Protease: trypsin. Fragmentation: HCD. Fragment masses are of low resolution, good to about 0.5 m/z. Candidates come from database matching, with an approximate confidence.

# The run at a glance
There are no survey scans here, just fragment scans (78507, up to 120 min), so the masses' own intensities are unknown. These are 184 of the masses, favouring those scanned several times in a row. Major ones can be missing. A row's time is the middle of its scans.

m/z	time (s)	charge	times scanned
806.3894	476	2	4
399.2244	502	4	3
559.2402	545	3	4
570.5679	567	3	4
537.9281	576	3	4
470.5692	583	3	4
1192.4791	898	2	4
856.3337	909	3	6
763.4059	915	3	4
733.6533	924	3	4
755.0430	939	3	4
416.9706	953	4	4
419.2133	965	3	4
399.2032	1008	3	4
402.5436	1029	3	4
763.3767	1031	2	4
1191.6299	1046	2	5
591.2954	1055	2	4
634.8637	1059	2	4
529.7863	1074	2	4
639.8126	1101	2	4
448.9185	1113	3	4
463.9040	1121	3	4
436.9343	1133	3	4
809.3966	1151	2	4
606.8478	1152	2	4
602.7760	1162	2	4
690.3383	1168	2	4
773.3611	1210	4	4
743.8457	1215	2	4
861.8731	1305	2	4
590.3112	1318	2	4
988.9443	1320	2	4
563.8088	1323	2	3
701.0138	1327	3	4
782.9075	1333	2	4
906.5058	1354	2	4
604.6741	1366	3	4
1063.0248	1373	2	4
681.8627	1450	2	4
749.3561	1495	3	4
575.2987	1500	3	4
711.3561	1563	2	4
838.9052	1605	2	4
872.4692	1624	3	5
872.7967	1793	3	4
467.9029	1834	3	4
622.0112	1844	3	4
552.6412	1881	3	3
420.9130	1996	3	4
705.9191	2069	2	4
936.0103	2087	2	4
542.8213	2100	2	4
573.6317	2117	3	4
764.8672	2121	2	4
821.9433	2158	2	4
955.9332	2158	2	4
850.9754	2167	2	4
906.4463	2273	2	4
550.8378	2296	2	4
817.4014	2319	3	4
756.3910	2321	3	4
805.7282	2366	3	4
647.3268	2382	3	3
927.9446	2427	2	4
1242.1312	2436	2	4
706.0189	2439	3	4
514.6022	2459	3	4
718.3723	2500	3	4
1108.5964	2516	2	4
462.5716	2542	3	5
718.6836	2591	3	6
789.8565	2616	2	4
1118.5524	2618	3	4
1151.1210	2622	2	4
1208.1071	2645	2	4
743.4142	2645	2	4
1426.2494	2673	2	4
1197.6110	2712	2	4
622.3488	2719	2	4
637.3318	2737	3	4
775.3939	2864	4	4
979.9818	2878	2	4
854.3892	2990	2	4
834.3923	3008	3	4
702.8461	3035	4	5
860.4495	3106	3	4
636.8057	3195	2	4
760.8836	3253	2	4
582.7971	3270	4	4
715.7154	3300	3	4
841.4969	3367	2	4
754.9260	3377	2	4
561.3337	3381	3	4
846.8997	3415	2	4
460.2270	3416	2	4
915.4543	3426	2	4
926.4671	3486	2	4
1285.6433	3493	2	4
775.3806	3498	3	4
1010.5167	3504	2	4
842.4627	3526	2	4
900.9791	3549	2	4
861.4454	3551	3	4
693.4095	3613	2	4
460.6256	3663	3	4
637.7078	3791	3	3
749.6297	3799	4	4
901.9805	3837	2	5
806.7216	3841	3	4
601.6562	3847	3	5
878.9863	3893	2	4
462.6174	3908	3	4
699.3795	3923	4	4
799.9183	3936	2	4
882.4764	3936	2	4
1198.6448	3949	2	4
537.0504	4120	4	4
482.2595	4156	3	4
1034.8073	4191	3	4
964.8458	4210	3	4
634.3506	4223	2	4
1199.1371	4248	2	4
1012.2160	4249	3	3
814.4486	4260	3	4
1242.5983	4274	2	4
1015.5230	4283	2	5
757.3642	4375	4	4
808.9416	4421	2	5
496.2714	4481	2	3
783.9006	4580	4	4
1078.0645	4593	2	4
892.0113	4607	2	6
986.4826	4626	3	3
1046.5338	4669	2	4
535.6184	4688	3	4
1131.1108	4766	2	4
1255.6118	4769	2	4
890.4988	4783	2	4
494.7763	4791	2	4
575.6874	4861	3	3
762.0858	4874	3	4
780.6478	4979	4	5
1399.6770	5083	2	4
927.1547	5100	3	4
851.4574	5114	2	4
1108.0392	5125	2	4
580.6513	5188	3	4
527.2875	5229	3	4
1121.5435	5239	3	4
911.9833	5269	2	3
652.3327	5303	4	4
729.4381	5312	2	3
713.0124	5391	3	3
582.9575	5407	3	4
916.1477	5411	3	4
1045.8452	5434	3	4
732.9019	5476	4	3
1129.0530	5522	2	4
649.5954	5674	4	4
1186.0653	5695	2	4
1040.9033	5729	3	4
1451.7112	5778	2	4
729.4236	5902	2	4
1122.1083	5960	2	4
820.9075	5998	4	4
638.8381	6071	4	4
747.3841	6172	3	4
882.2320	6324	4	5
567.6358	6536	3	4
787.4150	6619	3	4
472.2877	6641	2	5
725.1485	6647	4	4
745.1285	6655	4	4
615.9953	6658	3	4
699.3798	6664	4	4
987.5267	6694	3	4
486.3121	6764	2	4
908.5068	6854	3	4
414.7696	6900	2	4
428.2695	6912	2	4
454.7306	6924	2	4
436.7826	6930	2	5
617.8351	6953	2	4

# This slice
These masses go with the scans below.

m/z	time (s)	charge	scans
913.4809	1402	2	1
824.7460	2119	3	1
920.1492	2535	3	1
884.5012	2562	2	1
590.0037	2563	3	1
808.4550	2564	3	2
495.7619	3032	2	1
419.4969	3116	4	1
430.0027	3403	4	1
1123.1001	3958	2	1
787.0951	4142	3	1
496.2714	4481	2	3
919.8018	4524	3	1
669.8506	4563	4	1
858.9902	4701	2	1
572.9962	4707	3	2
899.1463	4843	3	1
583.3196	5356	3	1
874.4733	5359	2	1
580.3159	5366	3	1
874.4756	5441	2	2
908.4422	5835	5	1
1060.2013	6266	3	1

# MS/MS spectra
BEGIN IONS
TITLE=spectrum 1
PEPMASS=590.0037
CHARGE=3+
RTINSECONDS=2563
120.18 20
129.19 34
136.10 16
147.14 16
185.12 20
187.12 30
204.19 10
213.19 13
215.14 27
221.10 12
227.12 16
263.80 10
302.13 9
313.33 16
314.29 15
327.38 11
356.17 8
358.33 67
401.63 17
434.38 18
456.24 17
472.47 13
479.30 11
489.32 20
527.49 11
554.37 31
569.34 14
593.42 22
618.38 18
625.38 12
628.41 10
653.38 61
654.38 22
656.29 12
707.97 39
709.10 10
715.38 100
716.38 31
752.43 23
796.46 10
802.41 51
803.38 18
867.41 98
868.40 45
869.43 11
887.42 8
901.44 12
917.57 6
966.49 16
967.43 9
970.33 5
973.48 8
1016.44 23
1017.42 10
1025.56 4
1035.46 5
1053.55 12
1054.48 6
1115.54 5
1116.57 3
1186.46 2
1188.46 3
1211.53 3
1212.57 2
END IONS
Ranked matches:
* ANRVLVVDVSPETQLK | 99%
Assigned peaks: 147.14 = y1, 489.32 = y4, 618.38 = y5, 715.38 = y6, 358.33 = y6 2+, 802.41 = y7, 901.44 = y8, 1016.44 = y9, 1115.54 = y10, 221.10 = b4 2+, 554.37 = b5, 653.38 = b6, 327.38 = b6 2+, 752.43 = b7, 867.41 = b8, 434.38 = b8 2+, 966.49 = b9, 1053.55 = b10, 527.49 = b10 2+, 1035.46 = b10-H2O, 625.38 = a6, 1025.56 = a10, 654.38 = b6 isotope, 716.38 = y6 isotope, 803.38 = y7 isotope, 868.40 = b8 isotope, 967.43 = b9 isotope, 1017.42 = y9 isotope, 1054.48 = b10 isotope, 1116.57 = y10 isotope

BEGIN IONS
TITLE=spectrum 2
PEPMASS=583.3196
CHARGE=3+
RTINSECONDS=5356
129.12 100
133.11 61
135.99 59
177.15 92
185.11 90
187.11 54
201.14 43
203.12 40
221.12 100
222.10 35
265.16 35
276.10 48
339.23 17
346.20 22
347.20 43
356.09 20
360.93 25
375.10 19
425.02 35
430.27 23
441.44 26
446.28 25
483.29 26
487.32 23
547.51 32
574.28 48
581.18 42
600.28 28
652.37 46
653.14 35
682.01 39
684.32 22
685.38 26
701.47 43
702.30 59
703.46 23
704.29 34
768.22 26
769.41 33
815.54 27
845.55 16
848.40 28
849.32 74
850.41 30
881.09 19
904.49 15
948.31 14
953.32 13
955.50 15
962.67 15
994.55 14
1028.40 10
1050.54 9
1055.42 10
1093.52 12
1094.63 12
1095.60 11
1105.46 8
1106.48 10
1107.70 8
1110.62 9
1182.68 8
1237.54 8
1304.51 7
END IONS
Ranked matches:
* IAIVNMGSLFQQVAQ[Deamidated]K | 99%
Assigned peaks: 276.10 = y2, 347.20 = y3, 446.28 = y4, 574.28 = y5, 702.30 = y6, 849.32 = y7, 1106.48 = y10, 1237.54 = y11, 185.11 = b2, 701.47 = b13 2+, 129.12 = y1-H2O, 684.32 = y6-H2O, 685.38 = y6-NH3, 441.44 = b9-H2O 2+, 483.29 = a5, 703.46 = y6 isotope, 850.41 = y7 isotope

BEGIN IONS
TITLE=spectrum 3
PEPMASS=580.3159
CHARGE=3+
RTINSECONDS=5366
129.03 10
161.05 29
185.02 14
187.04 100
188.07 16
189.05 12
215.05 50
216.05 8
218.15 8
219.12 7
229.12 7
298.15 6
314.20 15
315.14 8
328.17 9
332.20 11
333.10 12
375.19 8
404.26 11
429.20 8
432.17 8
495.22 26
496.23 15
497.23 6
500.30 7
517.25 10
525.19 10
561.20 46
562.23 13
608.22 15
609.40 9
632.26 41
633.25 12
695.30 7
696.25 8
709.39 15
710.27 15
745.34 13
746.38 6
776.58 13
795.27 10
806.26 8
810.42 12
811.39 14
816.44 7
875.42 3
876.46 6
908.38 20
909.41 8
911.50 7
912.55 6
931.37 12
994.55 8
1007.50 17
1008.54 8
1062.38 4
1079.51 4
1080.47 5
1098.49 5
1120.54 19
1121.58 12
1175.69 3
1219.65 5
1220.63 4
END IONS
Ranked matches:
* TSPLPAGAIDALAGELSR | 99%
Assigned peaks: 375.19 = y3, 561.20 = y5, 632.26 = y6, 745.34 = y7, 816.44 = y8, 931.37 = y9, 695.30 = b8, 994.55 = b11, 1098.49 = y11-NH3, 810.42 = y17-H2O 2+, 161.05 = a2, 562.23 = y5 isotope, 633.25 = y6 isotope, 746.38 = y7 isotope

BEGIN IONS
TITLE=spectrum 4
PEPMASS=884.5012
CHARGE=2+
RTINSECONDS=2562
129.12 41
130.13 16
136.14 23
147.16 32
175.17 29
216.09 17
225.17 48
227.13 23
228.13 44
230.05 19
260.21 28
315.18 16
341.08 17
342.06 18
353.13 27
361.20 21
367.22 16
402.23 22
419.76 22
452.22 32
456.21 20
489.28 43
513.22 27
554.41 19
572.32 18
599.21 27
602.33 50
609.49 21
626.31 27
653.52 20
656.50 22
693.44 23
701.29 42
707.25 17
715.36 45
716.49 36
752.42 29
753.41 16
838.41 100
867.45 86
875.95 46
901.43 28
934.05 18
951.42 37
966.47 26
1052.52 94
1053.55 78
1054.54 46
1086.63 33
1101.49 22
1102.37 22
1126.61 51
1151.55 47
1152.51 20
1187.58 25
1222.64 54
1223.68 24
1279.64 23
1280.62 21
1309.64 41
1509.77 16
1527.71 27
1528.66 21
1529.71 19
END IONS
The same neutral mass as scan 1, in a different charge state and at about the same time. The peaks in common include scan 1's b6, b7, b8, b9, y1, y4, y6 and y8.
Ranked matches:
* ANRVLVVDVSPETQLK | 99%
Assigned peaks: 147.16 = y1, 260.21 = y2, 489.28 = y4, 715.36 = y6, 901.43 = y8, 342.06 = b3, 554.41 = b5, 653.52 = b6, 752.42 = b7, 867.45 = b8, 966.47 = b9, 1279.64 = b12, 129.12 = y1-H2O, 753.41 = b7 isotope, 1280.62 = b12 isotope

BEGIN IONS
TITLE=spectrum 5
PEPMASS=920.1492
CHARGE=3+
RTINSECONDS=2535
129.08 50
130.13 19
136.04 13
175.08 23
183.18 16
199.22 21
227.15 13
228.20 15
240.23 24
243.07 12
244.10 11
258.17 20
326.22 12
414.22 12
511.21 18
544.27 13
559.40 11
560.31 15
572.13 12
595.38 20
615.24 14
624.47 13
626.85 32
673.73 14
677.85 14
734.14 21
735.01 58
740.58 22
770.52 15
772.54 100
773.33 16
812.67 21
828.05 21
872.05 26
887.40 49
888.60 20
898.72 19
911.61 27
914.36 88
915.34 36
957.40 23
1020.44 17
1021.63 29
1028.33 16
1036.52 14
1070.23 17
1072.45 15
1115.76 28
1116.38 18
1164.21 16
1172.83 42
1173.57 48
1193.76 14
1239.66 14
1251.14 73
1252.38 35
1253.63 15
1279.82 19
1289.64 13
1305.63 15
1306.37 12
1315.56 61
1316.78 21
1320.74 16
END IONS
Ranked matches:
* KEGVNSTESGLQFRVINQGEGAIPAR as its M+1 isotope | 70%
* KEGVNSTESGLQFRVIN[Deamidated]QGEGAIPAR | 15%
* another sequence or form | 15%
Assigned peaks (top candidate): 175.08 = y1, 770.52 = y8, 898.72 = y9, 957.40 = y18 2+, 1021.63 = y19 2+, 1072.45 = y20 2+, 1115.76 = y21 2+, 1172.83 = y22 2+, 1251.14 = y24 2+, 1315.56 = y25 2+, 258.17 = b2, 414.22 = b4, 615.24 = b6, 228.20 = y2-H2O, 326.22 = y3-NH3, 240.23 = b2-H2O, 511.21 = b5-NH3

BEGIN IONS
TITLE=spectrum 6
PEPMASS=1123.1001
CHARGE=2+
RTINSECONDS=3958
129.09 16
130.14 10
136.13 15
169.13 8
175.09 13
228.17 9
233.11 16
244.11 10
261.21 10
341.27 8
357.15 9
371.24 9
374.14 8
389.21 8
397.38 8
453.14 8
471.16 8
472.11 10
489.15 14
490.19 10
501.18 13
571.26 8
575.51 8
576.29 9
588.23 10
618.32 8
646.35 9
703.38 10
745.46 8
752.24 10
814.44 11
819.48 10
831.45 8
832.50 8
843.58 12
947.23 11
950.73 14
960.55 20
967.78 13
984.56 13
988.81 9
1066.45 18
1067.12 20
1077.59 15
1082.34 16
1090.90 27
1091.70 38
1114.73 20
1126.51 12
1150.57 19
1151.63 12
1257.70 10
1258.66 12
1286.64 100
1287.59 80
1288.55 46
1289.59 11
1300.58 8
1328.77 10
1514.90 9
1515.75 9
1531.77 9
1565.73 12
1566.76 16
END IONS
Ranked matches:
* M[Oxidation]LQQTIEQALLEQGRITEK | 99%
Assigned peaks: 646.35 = y5, 703.38 = y6, 831.45 = y7, 960.55 = y8, 1257.70 = y11, 1514.90 = y13, 261.21 = b2, 389.21 = b3, 618.32 = b5, 129.09 = y1-H2O, 371.24 = b3-H2O, 843.58 = b7-NH3, 233.11 = a2, 489.15 = a4, 832.50 = a7, 814.44 = y7-NH3 or y14 2+, 1515.75 = y13 isotope

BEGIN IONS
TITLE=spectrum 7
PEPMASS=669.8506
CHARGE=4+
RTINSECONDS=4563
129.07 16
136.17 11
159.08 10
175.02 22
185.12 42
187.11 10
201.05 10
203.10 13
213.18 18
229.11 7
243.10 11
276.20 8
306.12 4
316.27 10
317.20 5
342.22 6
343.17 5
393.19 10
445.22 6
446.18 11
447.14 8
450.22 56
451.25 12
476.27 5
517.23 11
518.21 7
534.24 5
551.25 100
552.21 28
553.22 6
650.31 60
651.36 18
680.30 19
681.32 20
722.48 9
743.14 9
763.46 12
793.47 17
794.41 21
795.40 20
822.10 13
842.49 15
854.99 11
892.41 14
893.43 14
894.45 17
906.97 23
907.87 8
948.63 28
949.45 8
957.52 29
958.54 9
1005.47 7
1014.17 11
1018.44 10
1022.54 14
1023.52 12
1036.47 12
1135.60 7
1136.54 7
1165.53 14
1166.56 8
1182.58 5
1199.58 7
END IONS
Ranked matches:
* IVDGSRFNEFKALYGDTLVTGFAR | 99%
Assigned peaks: 175.02 = y1, 393.19 = y3, 450.22 = y4, 551.25 = y5, 276.20 = y5 2+, 650.31 = y6, 763.46 = y7, 1036.47 = y10, 1199.58 = y11, 894.45 = y16 2+, 213.18 = b2, 445.22 = b8 2+, 1018.44 = b9, 1165.53 = b10, 906.97 = b16 2+, 957.52 = b17 2+, 1014.17 = b18 2+, 743.14 = b20 3+, 229.11 = y2-NH3, 534.24 = y5-NH3, 1182.58 = y11-NH3, 948.63 = b17-H2O 2+, 185.12 = a2, 136.17 = imm Y, 451.25 = y4 isotope, 552.21 = y5 isotope, 651.36 = y6 isotope, 1166.56 = b10 isotope

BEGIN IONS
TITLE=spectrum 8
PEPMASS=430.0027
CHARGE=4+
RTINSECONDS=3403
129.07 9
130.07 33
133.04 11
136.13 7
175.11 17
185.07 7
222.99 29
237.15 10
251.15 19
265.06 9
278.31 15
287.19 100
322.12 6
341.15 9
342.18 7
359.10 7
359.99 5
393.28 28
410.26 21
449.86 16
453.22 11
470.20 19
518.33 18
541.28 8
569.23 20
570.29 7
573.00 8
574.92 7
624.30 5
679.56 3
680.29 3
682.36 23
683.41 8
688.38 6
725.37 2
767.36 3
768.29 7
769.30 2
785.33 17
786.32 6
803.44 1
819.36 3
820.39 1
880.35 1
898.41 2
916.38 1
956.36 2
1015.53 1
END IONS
Ranked matches:
* [Acetyl]-SVLQVLHIPDERLR | 90%
Assigned peaks: 175.11 = y1, 287.19 = y4 2+, 785.33 = y6, 393.28 = y6 2+, 898.41 = y7, 449.86 = y7 2+, 518.33 = y8 2+, 574.92 = y9 2+, 624.30 = y10 2+, 130.07 = b1, 470.20 = b4, 569.23 = b5, 682.36 = b6, 819.36 = b7, 410.26 = b7 2+, 573.00 = b10 2+, 767.36 = y6-H2O, 768.29 = y6-NH3, 679.56 = y11-H2O 2+, 453.22 = b4-NH3, 541.28 = a5, 570.29 = b5 isotope, 683.41 = b6 isotope, 769.30 = y6-NH3 isotope, 786.32 = y6 isotope, 820.39 = b7 isotope

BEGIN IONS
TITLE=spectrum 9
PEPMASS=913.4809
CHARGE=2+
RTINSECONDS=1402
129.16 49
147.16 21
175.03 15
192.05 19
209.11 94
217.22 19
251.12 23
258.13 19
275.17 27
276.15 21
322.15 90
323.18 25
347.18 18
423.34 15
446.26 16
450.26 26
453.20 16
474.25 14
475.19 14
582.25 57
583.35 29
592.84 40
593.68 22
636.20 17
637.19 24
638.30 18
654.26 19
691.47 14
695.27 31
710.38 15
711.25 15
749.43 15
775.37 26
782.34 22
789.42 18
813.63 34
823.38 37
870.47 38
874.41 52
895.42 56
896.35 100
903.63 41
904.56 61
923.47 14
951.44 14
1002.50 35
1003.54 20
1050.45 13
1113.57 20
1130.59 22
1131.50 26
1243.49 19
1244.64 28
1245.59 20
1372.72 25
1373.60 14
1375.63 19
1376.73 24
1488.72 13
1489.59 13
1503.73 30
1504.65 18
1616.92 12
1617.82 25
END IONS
Ranked matches: not identified

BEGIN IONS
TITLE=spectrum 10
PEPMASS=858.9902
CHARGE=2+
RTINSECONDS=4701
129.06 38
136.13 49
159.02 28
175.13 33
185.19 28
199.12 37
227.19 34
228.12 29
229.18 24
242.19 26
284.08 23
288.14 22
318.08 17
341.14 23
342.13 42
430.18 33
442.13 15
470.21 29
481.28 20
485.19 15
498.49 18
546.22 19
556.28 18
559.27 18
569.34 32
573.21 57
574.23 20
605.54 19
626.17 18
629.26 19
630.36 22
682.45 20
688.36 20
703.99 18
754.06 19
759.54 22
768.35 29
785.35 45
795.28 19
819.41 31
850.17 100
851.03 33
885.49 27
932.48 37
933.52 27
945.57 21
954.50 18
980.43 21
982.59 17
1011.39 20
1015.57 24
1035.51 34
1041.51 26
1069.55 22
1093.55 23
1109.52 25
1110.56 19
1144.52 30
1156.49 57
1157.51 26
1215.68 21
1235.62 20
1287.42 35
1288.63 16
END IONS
Same neutral mass as scan 8, at another charge, but 22 min later. The peaks in common include that scan's b4, b5, b6, b7, y1 and y6.
Ranked matches:
* [Acetyl]-SVLQVLHIPDERLR | 99%
Assigned peaks: 175.13 = y1, 288.14 = y2, 573.21 = y4, 688.36 = y5, 785.35 = y6, 1035.51 = y8, 342.13 = b3, 470.21 = b4, 569.34 = b5, 682.45 = b6, 819.41 = b7, 932.48 = b8, 1144.52 = b10, 556.28 = y4-NH3, 768.35 = y6-NH3, 442.13 = a4, 850.17 = precursor-H2O 2+, 574.23 = y4 isotope, 933.52 = b8 isotope

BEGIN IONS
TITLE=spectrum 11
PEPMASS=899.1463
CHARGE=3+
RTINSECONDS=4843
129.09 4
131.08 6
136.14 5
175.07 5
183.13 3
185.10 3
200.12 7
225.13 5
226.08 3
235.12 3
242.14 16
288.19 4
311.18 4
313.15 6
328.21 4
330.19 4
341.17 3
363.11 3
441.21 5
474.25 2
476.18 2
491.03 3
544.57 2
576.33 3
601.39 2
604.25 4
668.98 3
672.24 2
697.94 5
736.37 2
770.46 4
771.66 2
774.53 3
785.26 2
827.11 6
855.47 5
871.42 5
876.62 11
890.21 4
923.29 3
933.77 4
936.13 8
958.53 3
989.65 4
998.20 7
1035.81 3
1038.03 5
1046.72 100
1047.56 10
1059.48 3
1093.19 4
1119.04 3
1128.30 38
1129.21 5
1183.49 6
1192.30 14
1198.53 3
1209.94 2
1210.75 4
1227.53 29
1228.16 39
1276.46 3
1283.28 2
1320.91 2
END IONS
Ranked matches:
* AQLQEAALQ[Deamidated]AAQNRLEETQGKLQR | 70%
* AQLQEAALQAAQ[Deamidated]NRLEETQGKLQR | 5%
* another sequence or form | 25%
Assigned peaks (top candidate): 175.07 = y1, 601.39 = y5, 736.37 = y12 2+, 871.42 = y15 2+, 936.13 = y16 2+, 1128.30 = y20 2+, 1192.30 = y21 2+, 200.12 = b2, 313.15 = b3, 441.21 = b4, 183.13 = b2-NH3

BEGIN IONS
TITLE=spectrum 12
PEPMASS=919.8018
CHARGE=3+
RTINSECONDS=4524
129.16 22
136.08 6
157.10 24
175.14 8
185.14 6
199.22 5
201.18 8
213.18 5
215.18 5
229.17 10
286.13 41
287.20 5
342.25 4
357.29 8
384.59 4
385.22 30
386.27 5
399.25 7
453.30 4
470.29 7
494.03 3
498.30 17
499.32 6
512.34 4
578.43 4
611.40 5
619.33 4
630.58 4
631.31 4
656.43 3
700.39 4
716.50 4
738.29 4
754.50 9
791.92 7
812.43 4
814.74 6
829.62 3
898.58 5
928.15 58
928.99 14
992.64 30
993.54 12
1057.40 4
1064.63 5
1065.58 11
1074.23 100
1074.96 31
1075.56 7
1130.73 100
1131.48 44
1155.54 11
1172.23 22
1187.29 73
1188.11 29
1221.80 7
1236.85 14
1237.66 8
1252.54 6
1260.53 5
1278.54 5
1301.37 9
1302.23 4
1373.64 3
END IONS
Ranked matches:
* GVEVIIYEPVMKEDSFFNSRLER | 99%
Assigned peaks: 175.14 = y1, 1155.54 = y9, 578.43 = y9 2+, 700.39 = y11 2+, 928.15 = y15 2+, 1074.23 = y17 2+, 1130.73 = y18 2+, 1187.29 = y19 2+, 1236.85 = y20 2+, 1301.37 = y21 2+, 157.10 = b2, 286.13 = b3, 385.22 = b4, 498.30 = b5, 611.40 = b6, 399.25 = y3-H2O, 1252.54 = y10-H2O, 129.16 = a2, 470.29 = a5, 992.64 = y16 2+ or b17 2+, 136.08 = imm Y, 386.27 = b4 isotope, 499.32 = b5 isotope

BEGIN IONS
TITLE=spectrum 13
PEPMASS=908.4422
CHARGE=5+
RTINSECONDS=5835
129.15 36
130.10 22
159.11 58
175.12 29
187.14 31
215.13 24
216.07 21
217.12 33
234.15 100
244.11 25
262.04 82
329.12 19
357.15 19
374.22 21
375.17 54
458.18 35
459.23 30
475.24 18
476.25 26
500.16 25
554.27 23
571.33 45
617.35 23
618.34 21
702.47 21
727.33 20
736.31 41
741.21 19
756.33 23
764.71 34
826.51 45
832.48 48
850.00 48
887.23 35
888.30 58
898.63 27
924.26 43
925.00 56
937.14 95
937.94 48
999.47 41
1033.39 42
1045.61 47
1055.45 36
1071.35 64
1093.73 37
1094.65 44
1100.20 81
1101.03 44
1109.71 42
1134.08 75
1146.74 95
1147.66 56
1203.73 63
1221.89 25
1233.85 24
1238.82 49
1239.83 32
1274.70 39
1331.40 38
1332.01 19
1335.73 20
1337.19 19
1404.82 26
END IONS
Ranked matches:
* NFITLFTGNETSDTWFNAAIAMNKPWSEKLHDVSEEVHR as its M+3 isotope | 65%
* NFITLFTGN[Deamidated]ETSDTWFNAAIAMNKPWSEKLHDVSEEVHR as its M+2 isotope | 15%
* NFITLFTGNETSDTWFNAAIAMN[Deamidated]KPWSEKLHDVSEEVHR as its M+2 isotope | 5%
* another sequence or form | 15%
Assigned peaks (top candidate): 175.12 = y1, 756.33 = y6, 554.27 = y9 2+, 1045.61 = y17 2+, 1146.74 = y19 2+, 764.71 = y19 3+, 1238.82 = y21 2+, 850.00 = y22 3+, 1331.40 = y23 2+, 1404.82 = y24 2+, 937.14 = y24 3+, 1233.85 = y32 3+, 262.04 = b2, 375.17 = b3, 476.25 = b4, 736.31 = b6, 244.11 = b2-H2O, 357.15 = b3-H2O, 458.18 = b4-H2O, 571.33 = b5-H2O, 1335.73 = b24-H2O 2+, 234.15 = a2, 159.11 = imm W

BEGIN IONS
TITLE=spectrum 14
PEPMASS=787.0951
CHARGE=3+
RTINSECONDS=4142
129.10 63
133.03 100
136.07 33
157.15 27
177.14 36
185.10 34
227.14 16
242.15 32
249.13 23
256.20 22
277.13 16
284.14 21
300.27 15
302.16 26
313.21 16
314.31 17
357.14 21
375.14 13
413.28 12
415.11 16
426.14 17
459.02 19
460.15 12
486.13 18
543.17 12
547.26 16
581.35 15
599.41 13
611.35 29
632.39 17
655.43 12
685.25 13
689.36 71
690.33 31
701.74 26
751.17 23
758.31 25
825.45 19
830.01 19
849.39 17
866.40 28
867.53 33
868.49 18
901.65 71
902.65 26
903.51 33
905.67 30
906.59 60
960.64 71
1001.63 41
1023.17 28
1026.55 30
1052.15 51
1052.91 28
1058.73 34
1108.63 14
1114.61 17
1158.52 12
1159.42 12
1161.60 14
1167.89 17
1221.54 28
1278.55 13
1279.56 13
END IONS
Ranked matches:
* AAITSIWDKVDLEKVGGETLGR as its M+1 isotope | 90%
Assigned peaks: 632.39 = y6, 689.36 = y7, 459.02 = y9 2+, 1158.52 = y11, 751.17 = y14 2+, 901.65 = y16 2+, 1001.63 = y18 2+, 1052.15 = y19 2+, 1108.63 = y20 2+, 256.20 = b3, 357.14 = b4, 157.15 = y1-H2O, 426.14 = b5-H2O, 690.33 = y7 isotope

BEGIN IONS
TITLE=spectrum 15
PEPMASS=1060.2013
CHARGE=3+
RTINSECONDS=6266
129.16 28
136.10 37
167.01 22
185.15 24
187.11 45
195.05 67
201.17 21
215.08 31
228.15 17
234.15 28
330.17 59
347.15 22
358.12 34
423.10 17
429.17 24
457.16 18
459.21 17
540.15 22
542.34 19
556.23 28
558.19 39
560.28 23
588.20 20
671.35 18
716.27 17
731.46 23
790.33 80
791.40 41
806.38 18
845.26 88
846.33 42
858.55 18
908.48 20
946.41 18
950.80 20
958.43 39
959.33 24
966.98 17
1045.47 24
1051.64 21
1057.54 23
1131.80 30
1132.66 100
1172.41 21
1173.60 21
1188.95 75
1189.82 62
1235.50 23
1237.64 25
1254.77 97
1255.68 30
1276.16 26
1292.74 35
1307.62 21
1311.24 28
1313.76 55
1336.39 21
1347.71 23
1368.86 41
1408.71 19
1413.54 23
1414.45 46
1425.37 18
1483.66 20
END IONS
Ranked matches:
* TLDLDIMLFGN[Deamidated]EVINTERLTVPHYDMK | 70%
* TLDLDIMLFGNEVIN[Deamidated]TERLTVPHYDMK | 10%
* another sequence or form | 20%
Assigned peaks (top candidate): 556.23 = y4, 347.15 = y5 2+, 790.33 = y6, 908.48 = y15 2+, 1132.66 = y19 2+, 1188.95 = y20 2+, 1254.77 = y21 2+, 1311.24 = y22 2+, 1368.86 = y23 2+, 1425.37 = y24 2+, 950.80 = y24 3+, 215.08 = b2, 330.17 = b3, 558.19 = b5, 671.35 = b6, 560.28 = b10 2+, 845.26 = b15 2+, 129.16 = y1-H2O, 540.15 = b5-H2O, 187.11 = a2, 136.10 = imm Y, 791.40 = y6 isotope

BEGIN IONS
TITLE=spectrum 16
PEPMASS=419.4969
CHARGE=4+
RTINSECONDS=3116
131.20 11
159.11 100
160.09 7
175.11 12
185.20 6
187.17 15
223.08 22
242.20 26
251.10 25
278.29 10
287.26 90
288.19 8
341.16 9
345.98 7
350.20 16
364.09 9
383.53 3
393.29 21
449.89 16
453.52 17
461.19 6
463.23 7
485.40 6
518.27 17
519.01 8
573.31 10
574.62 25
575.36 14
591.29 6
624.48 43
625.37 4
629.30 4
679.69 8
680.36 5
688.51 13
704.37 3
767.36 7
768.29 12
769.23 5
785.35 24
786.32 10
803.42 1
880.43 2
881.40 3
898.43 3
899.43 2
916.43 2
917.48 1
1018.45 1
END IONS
Relative to scan 10, this peptide measures about 42.01 Da lighter. Recurring here: that scan's y1, y4 and y6.
Ranked matches:
* SVLQVLHIPDERLR | 99%
Assigned peaks: 175.11 = y1, 573.31 = y4, 287.26 = y4 2+, 785.35 = y6, 393.29 = y6 2+, 898.43 = y7, 449.89 = y7 2+, 518.27 = y8 2+, 345.98 = y8 3+, 574.62 = y9 2+, 624.48 = y10 2+, 187.17 = b2, 767.36 = y6-H2O, 768.29 = y6-NH3, 881.40 = y7-NH3, 485.40 = b9-H2O 2+, 159.11 = a2, 688.51 = y5 or y11 2+, 769.23 = y6-NH3 isotope, 786.32 = y6 isotope, 899.43 = y7 isotope

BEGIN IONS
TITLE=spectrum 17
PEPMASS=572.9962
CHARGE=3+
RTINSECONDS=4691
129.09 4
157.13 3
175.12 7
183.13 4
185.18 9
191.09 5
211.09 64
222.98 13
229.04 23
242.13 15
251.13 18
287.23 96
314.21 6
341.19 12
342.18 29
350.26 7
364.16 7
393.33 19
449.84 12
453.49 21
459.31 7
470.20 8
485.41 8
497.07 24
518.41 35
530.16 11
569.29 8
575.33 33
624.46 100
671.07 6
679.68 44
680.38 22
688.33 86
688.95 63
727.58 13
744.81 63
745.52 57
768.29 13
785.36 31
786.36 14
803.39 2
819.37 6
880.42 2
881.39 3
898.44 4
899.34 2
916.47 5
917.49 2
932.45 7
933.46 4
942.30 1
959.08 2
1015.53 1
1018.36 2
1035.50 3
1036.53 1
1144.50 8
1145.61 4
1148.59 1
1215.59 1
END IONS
The same neutral mass as scan 10, in a different charge state and at about the same time. Recurring here: scan 10's b5, b7, b8, b10, y1, y5, y6 and y8.
Ranked matches:
* [Acetyl]-SVLQVLHIPDERLR | 99%
Assigned peaks: 175.12 = y1, 222.98 = y3 2+, 287.23 = y4 2+, 688.33 = y5, 785.36 = y6, 393.33 = y6 2+, 898.44 = y7, 449.84 = y7 2+, 1035.50 = y8, 518.41 = y8 2+, 1148.59 = y9, 575.33 = y9 2+, 624.46 = y10 2+, 459.31 = y11 3+, 744.81 = y12 2+, 497.07 = y12 3+, 530.16 = y13 3+, 229.04 = b2, 342.18 = b3, 470.20 = b4, 569.29 = b5, 819.37 = b7, 932.45 = b8, 1144.50 = b10, 157.13 = y1-H2O, 768.29 = y6-NH3, 880.42 = y7-H2O, 881.39 = y7-NH3, 211.09 = b2-H2O, 314.21 = a3, 786.36 = y6 isotope, 899.34 = y7 isotope, 933.46 = b8 isotope, 1036.53 = y8 isotope, 1145.61 = b10 isotope

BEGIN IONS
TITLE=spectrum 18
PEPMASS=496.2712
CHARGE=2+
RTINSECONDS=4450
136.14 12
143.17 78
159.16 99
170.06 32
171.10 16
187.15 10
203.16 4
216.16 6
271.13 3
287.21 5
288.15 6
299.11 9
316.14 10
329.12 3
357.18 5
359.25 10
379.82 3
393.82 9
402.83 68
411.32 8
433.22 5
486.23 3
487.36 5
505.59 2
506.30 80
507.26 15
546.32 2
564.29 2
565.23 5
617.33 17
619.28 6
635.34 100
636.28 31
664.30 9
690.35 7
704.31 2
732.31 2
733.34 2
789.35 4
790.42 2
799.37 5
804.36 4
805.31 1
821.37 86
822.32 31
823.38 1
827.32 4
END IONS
Ranked matches:
* GLWEFRLA | 99%
Assigned peaks: 203.16 = y2, 359.25 = y3, 506.30 = y4, 635.34 = y5, 821.37 = y6, 411.32 = y6 2+, 171.10 = b2, 357.18 = b3, 486.23 = b4, 789.35 = b6, 617.33 = y5-H2O, 804.36 = y6-NH3, 143.17 = a2, 329.12 = a3, 487.36 = precursor-H2O 2+, 159.16 = imm W, 507.26 = y4 isotope, 636.28 = y5 isotope, 790.42 = b6 isotope, 805.31 = y6-NH3 isotope, 822.32 = y6 isotope

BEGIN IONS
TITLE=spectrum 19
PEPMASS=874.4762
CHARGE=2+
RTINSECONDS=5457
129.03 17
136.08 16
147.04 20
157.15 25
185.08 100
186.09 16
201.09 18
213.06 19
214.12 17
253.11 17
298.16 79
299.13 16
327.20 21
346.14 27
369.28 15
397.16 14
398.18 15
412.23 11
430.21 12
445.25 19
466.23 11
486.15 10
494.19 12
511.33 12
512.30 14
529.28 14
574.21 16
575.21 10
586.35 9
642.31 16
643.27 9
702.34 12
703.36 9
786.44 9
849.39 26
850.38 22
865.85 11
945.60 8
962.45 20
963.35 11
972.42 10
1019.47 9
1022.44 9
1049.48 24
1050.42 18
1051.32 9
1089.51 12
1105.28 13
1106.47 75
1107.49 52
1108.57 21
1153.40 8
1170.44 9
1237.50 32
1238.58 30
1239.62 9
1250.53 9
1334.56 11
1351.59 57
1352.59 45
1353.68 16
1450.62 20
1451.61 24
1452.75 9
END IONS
The same neutral mass as scan 2, at another charge, but 2 min later. A modification may sit on another residue here, which would move the fragments between the two sites. The peaks in common include scan 2's b2, y5, y6, y7, y10 and y11.
Ranked matches:
* IAIVNMGSLFQQ[Deamidated]VAQK | 90%
* IAIVNMGSLFQ[Deamidated]QVAQK | 10%
Assigned peaks (top candidate): 147.04 = y1, 346.14 = y3, 445.25 = y4, 574.21 = y5, 702.34 = y6, 849.39 = y7, 962.45 = y8, 1049.48 = y9, 1106.47 = y10, 1237.50 = y11, 1351.59 = y12, 1450.62 = y13, 185.08 = b2, 298.16 = b3, 397.16 = b4, 511.33 = b5, 642.31 = b6, 786.44 = b8, 129.03 = y1-H2O, 1089.51 = y10-NH3, 1334.56 = y12-NH3, 494.19 = b5-NH3, 157.15 = a2, 369.28 = a4, 643.27 = b6 isotope, 963.35 = y8 isotope, 1050.42 = y9 isotope, 1107.49 = y10 isotope, 1238.58 = y11 isotope, 1352.59 = y12 isotope

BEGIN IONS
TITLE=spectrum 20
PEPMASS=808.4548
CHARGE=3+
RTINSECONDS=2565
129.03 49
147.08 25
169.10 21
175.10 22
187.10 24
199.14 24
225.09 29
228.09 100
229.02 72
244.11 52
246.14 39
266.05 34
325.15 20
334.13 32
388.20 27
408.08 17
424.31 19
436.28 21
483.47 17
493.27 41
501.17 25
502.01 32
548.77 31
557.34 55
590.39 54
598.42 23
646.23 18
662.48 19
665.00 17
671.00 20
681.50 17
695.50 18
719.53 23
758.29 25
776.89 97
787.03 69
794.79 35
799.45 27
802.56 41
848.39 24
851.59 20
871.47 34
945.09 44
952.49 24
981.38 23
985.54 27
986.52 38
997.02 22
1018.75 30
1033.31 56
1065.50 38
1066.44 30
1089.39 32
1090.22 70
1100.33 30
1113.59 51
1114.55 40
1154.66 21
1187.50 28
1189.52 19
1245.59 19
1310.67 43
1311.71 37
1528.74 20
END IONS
Ranked matches:
* HQKPVPALNQPGGIVEKEAAIQV | 99%
Assigned peaks: 246.14 = y2, 501.17 = y5, 986.52 = y9, 1310.67 = y13, 776.89 = y15 2+, 266.05 = b2, 590.39 = b5, 871.47 = b8, 436.28 = b8 2+, 985.54 = b9, 493.27 = b9 2+, 1113.59 = b10, 557.34 = b10 2+, 719.53 = b14 2+, 1033.31 = b20 2+, 1089.39 = b21 2+, 228.09 = y2-H2O, 598.42 = y12-H2O 2+, 758.29 = y7 or b7, 802.56 = precursor-H2O 3+, 1114.55 = b10 isotope, 1311.71 = y13 isotope

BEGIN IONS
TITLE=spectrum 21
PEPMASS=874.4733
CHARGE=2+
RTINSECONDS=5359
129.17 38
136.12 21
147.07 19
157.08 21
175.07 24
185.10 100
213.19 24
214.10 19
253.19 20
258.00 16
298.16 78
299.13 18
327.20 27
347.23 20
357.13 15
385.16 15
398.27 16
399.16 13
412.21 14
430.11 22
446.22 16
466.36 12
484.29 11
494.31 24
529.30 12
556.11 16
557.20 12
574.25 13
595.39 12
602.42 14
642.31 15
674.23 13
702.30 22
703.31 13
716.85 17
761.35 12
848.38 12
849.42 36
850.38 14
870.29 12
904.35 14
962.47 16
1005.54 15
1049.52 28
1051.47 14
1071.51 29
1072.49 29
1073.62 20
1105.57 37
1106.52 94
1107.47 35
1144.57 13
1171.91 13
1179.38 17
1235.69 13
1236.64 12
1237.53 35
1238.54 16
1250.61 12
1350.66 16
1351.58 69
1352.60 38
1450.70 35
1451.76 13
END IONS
The same neutral mass as scan 2, in a different charge state and at about the same time. The peaks in common include that scan's b2, y3, y4, y5, y6, y7, y10 and y11.
Ranked matches:
* IAIVNMGSLFQQVAQ[Deamidated]K | 98%
Assigned peaks: 147.07 = y1, 347.23 = y3, 446.22 = y4, 574.25 = y5, 702.30 = y6, 849.42 = y7, 962.47 = y8, 1049.52 = y9, 1106.52 = y10, 1237.53 = y11, 1351.58 = y12, 1450.70 = y13, 185.10 = b2, 298.16 = b3, 642.31 = b6, 129.17 = y1-H2O, 494.31 = b5-NH3, 157.08 = a2, 703.31 = y6 isotope, 850.38 = y7 isotope, 1107.47 = y10 isotope, 1238.54 = y11 isotope, 1352.60 = y12 isotope, 1451.76 = y13 isotope

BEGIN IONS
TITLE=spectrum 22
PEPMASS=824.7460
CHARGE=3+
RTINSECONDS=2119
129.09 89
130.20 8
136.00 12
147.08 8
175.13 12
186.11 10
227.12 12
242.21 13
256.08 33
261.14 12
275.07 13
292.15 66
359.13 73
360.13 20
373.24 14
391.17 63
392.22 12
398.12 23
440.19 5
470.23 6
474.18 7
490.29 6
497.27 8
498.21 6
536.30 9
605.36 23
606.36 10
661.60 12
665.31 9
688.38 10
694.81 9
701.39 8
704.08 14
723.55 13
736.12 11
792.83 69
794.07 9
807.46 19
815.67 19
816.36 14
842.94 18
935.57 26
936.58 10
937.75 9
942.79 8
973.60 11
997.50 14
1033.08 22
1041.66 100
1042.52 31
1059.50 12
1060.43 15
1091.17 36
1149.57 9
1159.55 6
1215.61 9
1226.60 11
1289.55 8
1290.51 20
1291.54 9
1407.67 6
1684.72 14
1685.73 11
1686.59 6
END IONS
Ranked matches:
* YKVPDGKPENEFAFNAEFKNK | 99%
Assigned peaks: 147.08 = y1, 261.14 = y2, 536.30 = y4, 665.31 = y5, 736.12 = y6, 997.50 = y8, 1215.61 = y10, 1684.72 = y14, 842.94 = y14 2+, 935.57 = y16 2+, 1041.66 = y18 2+, 1091.17 = y19 2+, 292.15 = b2, 391.17 = b3, 129.09 = y1-H2O, 490.29 = y8-H2O 2+, 275.07 = b2-NH3, 373.24 = b3-H2O, 470.23 = b4-H2O, 136.00 = imm Y, 392.22 = b3 isotope, 1685.73 = y14 isotope

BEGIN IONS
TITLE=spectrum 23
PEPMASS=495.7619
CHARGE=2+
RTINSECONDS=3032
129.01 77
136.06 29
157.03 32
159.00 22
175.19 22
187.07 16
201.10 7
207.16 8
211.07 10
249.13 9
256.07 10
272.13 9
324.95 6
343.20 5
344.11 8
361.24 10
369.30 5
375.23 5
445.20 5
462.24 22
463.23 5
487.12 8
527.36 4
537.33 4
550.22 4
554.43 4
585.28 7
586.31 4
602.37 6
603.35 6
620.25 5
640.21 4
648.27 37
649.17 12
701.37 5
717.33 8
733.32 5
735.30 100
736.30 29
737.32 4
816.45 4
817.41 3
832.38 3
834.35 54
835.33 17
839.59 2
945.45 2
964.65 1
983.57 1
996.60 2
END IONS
Ranked matches:
* GVVSWTWR | 99%
Assigned peaks: 175.19 = y1, 361.24 = y2, 462.24 = y3, 648.27 = y4, 735.30 = y5, 834.35 = y6, 157.03 = b2, 256.07 = b3, 344.11 = y2-NH3, 445.20 = y3-NH3, 717.33 = y5-H2O, 129.01 = a2, 602.37 = a6, 159.00 = imm W, 463.23 = y3 isotope, 649.17 = y4 isotope, 736.30 = y5 isotope, 835.33 = y6 isotope

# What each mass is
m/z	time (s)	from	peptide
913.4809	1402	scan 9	unlabelled
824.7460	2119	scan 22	YKVPDGKPENEFAFNAEFKNK
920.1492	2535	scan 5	KEGVNSTESGLQFRVINQGEGAIPAR as its M+1 isotope (uncertain)
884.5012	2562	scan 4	ANRVLVVDVSPETQLK
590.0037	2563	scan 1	ANRVLVVDVSPETQLK
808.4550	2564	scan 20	HQKPVPALNQPGGIVEKEAAIQV
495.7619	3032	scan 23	GVVSWTWR
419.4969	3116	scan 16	SVLQVLHIPDERLR
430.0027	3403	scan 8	[Acetyl]-SVLQVLHIPDERLR
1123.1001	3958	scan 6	M[Oxidation]LQQTIEQALLEQGRITEK
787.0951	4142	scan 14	AAITSIWDKVDLEKVGGETLGR as its M+1 isotope
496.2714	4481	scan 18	GLWEFRLA
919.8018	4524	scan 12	GVEVIIYEPVMKEDSFFNSRLER
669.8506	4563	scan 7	IVDGSRFNEFKALYGDTLVTGFAR
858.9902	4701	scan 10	[Acetyl]-SVLQVLHIPDERLR
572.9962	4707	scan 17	[Acetyl]-SVLQVLHIPDERLR
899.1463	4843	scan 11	AQLQEAALQ[Deamidated]AAQNRLEETQGKLQR (uncertain)
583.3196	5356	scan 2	IAIVNMGSLFQQVAQ[Deamidated]K
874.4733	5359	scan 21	IAIVNMGSLFQQVAQ[Deamidated]K
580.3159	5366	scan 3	TSPLPAGAIDALAGELSR
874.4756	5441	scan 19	IAIVNMGSLFQQ[Deamidated]VAQK (site uncertain)
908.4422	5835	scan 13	NFITLFTGNETSDTWFNAAIAMNKPWSEKLHDVSEEVHR as its M+3 isotope (uncertain)
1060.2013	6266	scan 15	TLDLDIMLFGN[Deamidated]EVINTERLTVPHYDMK (uncertain)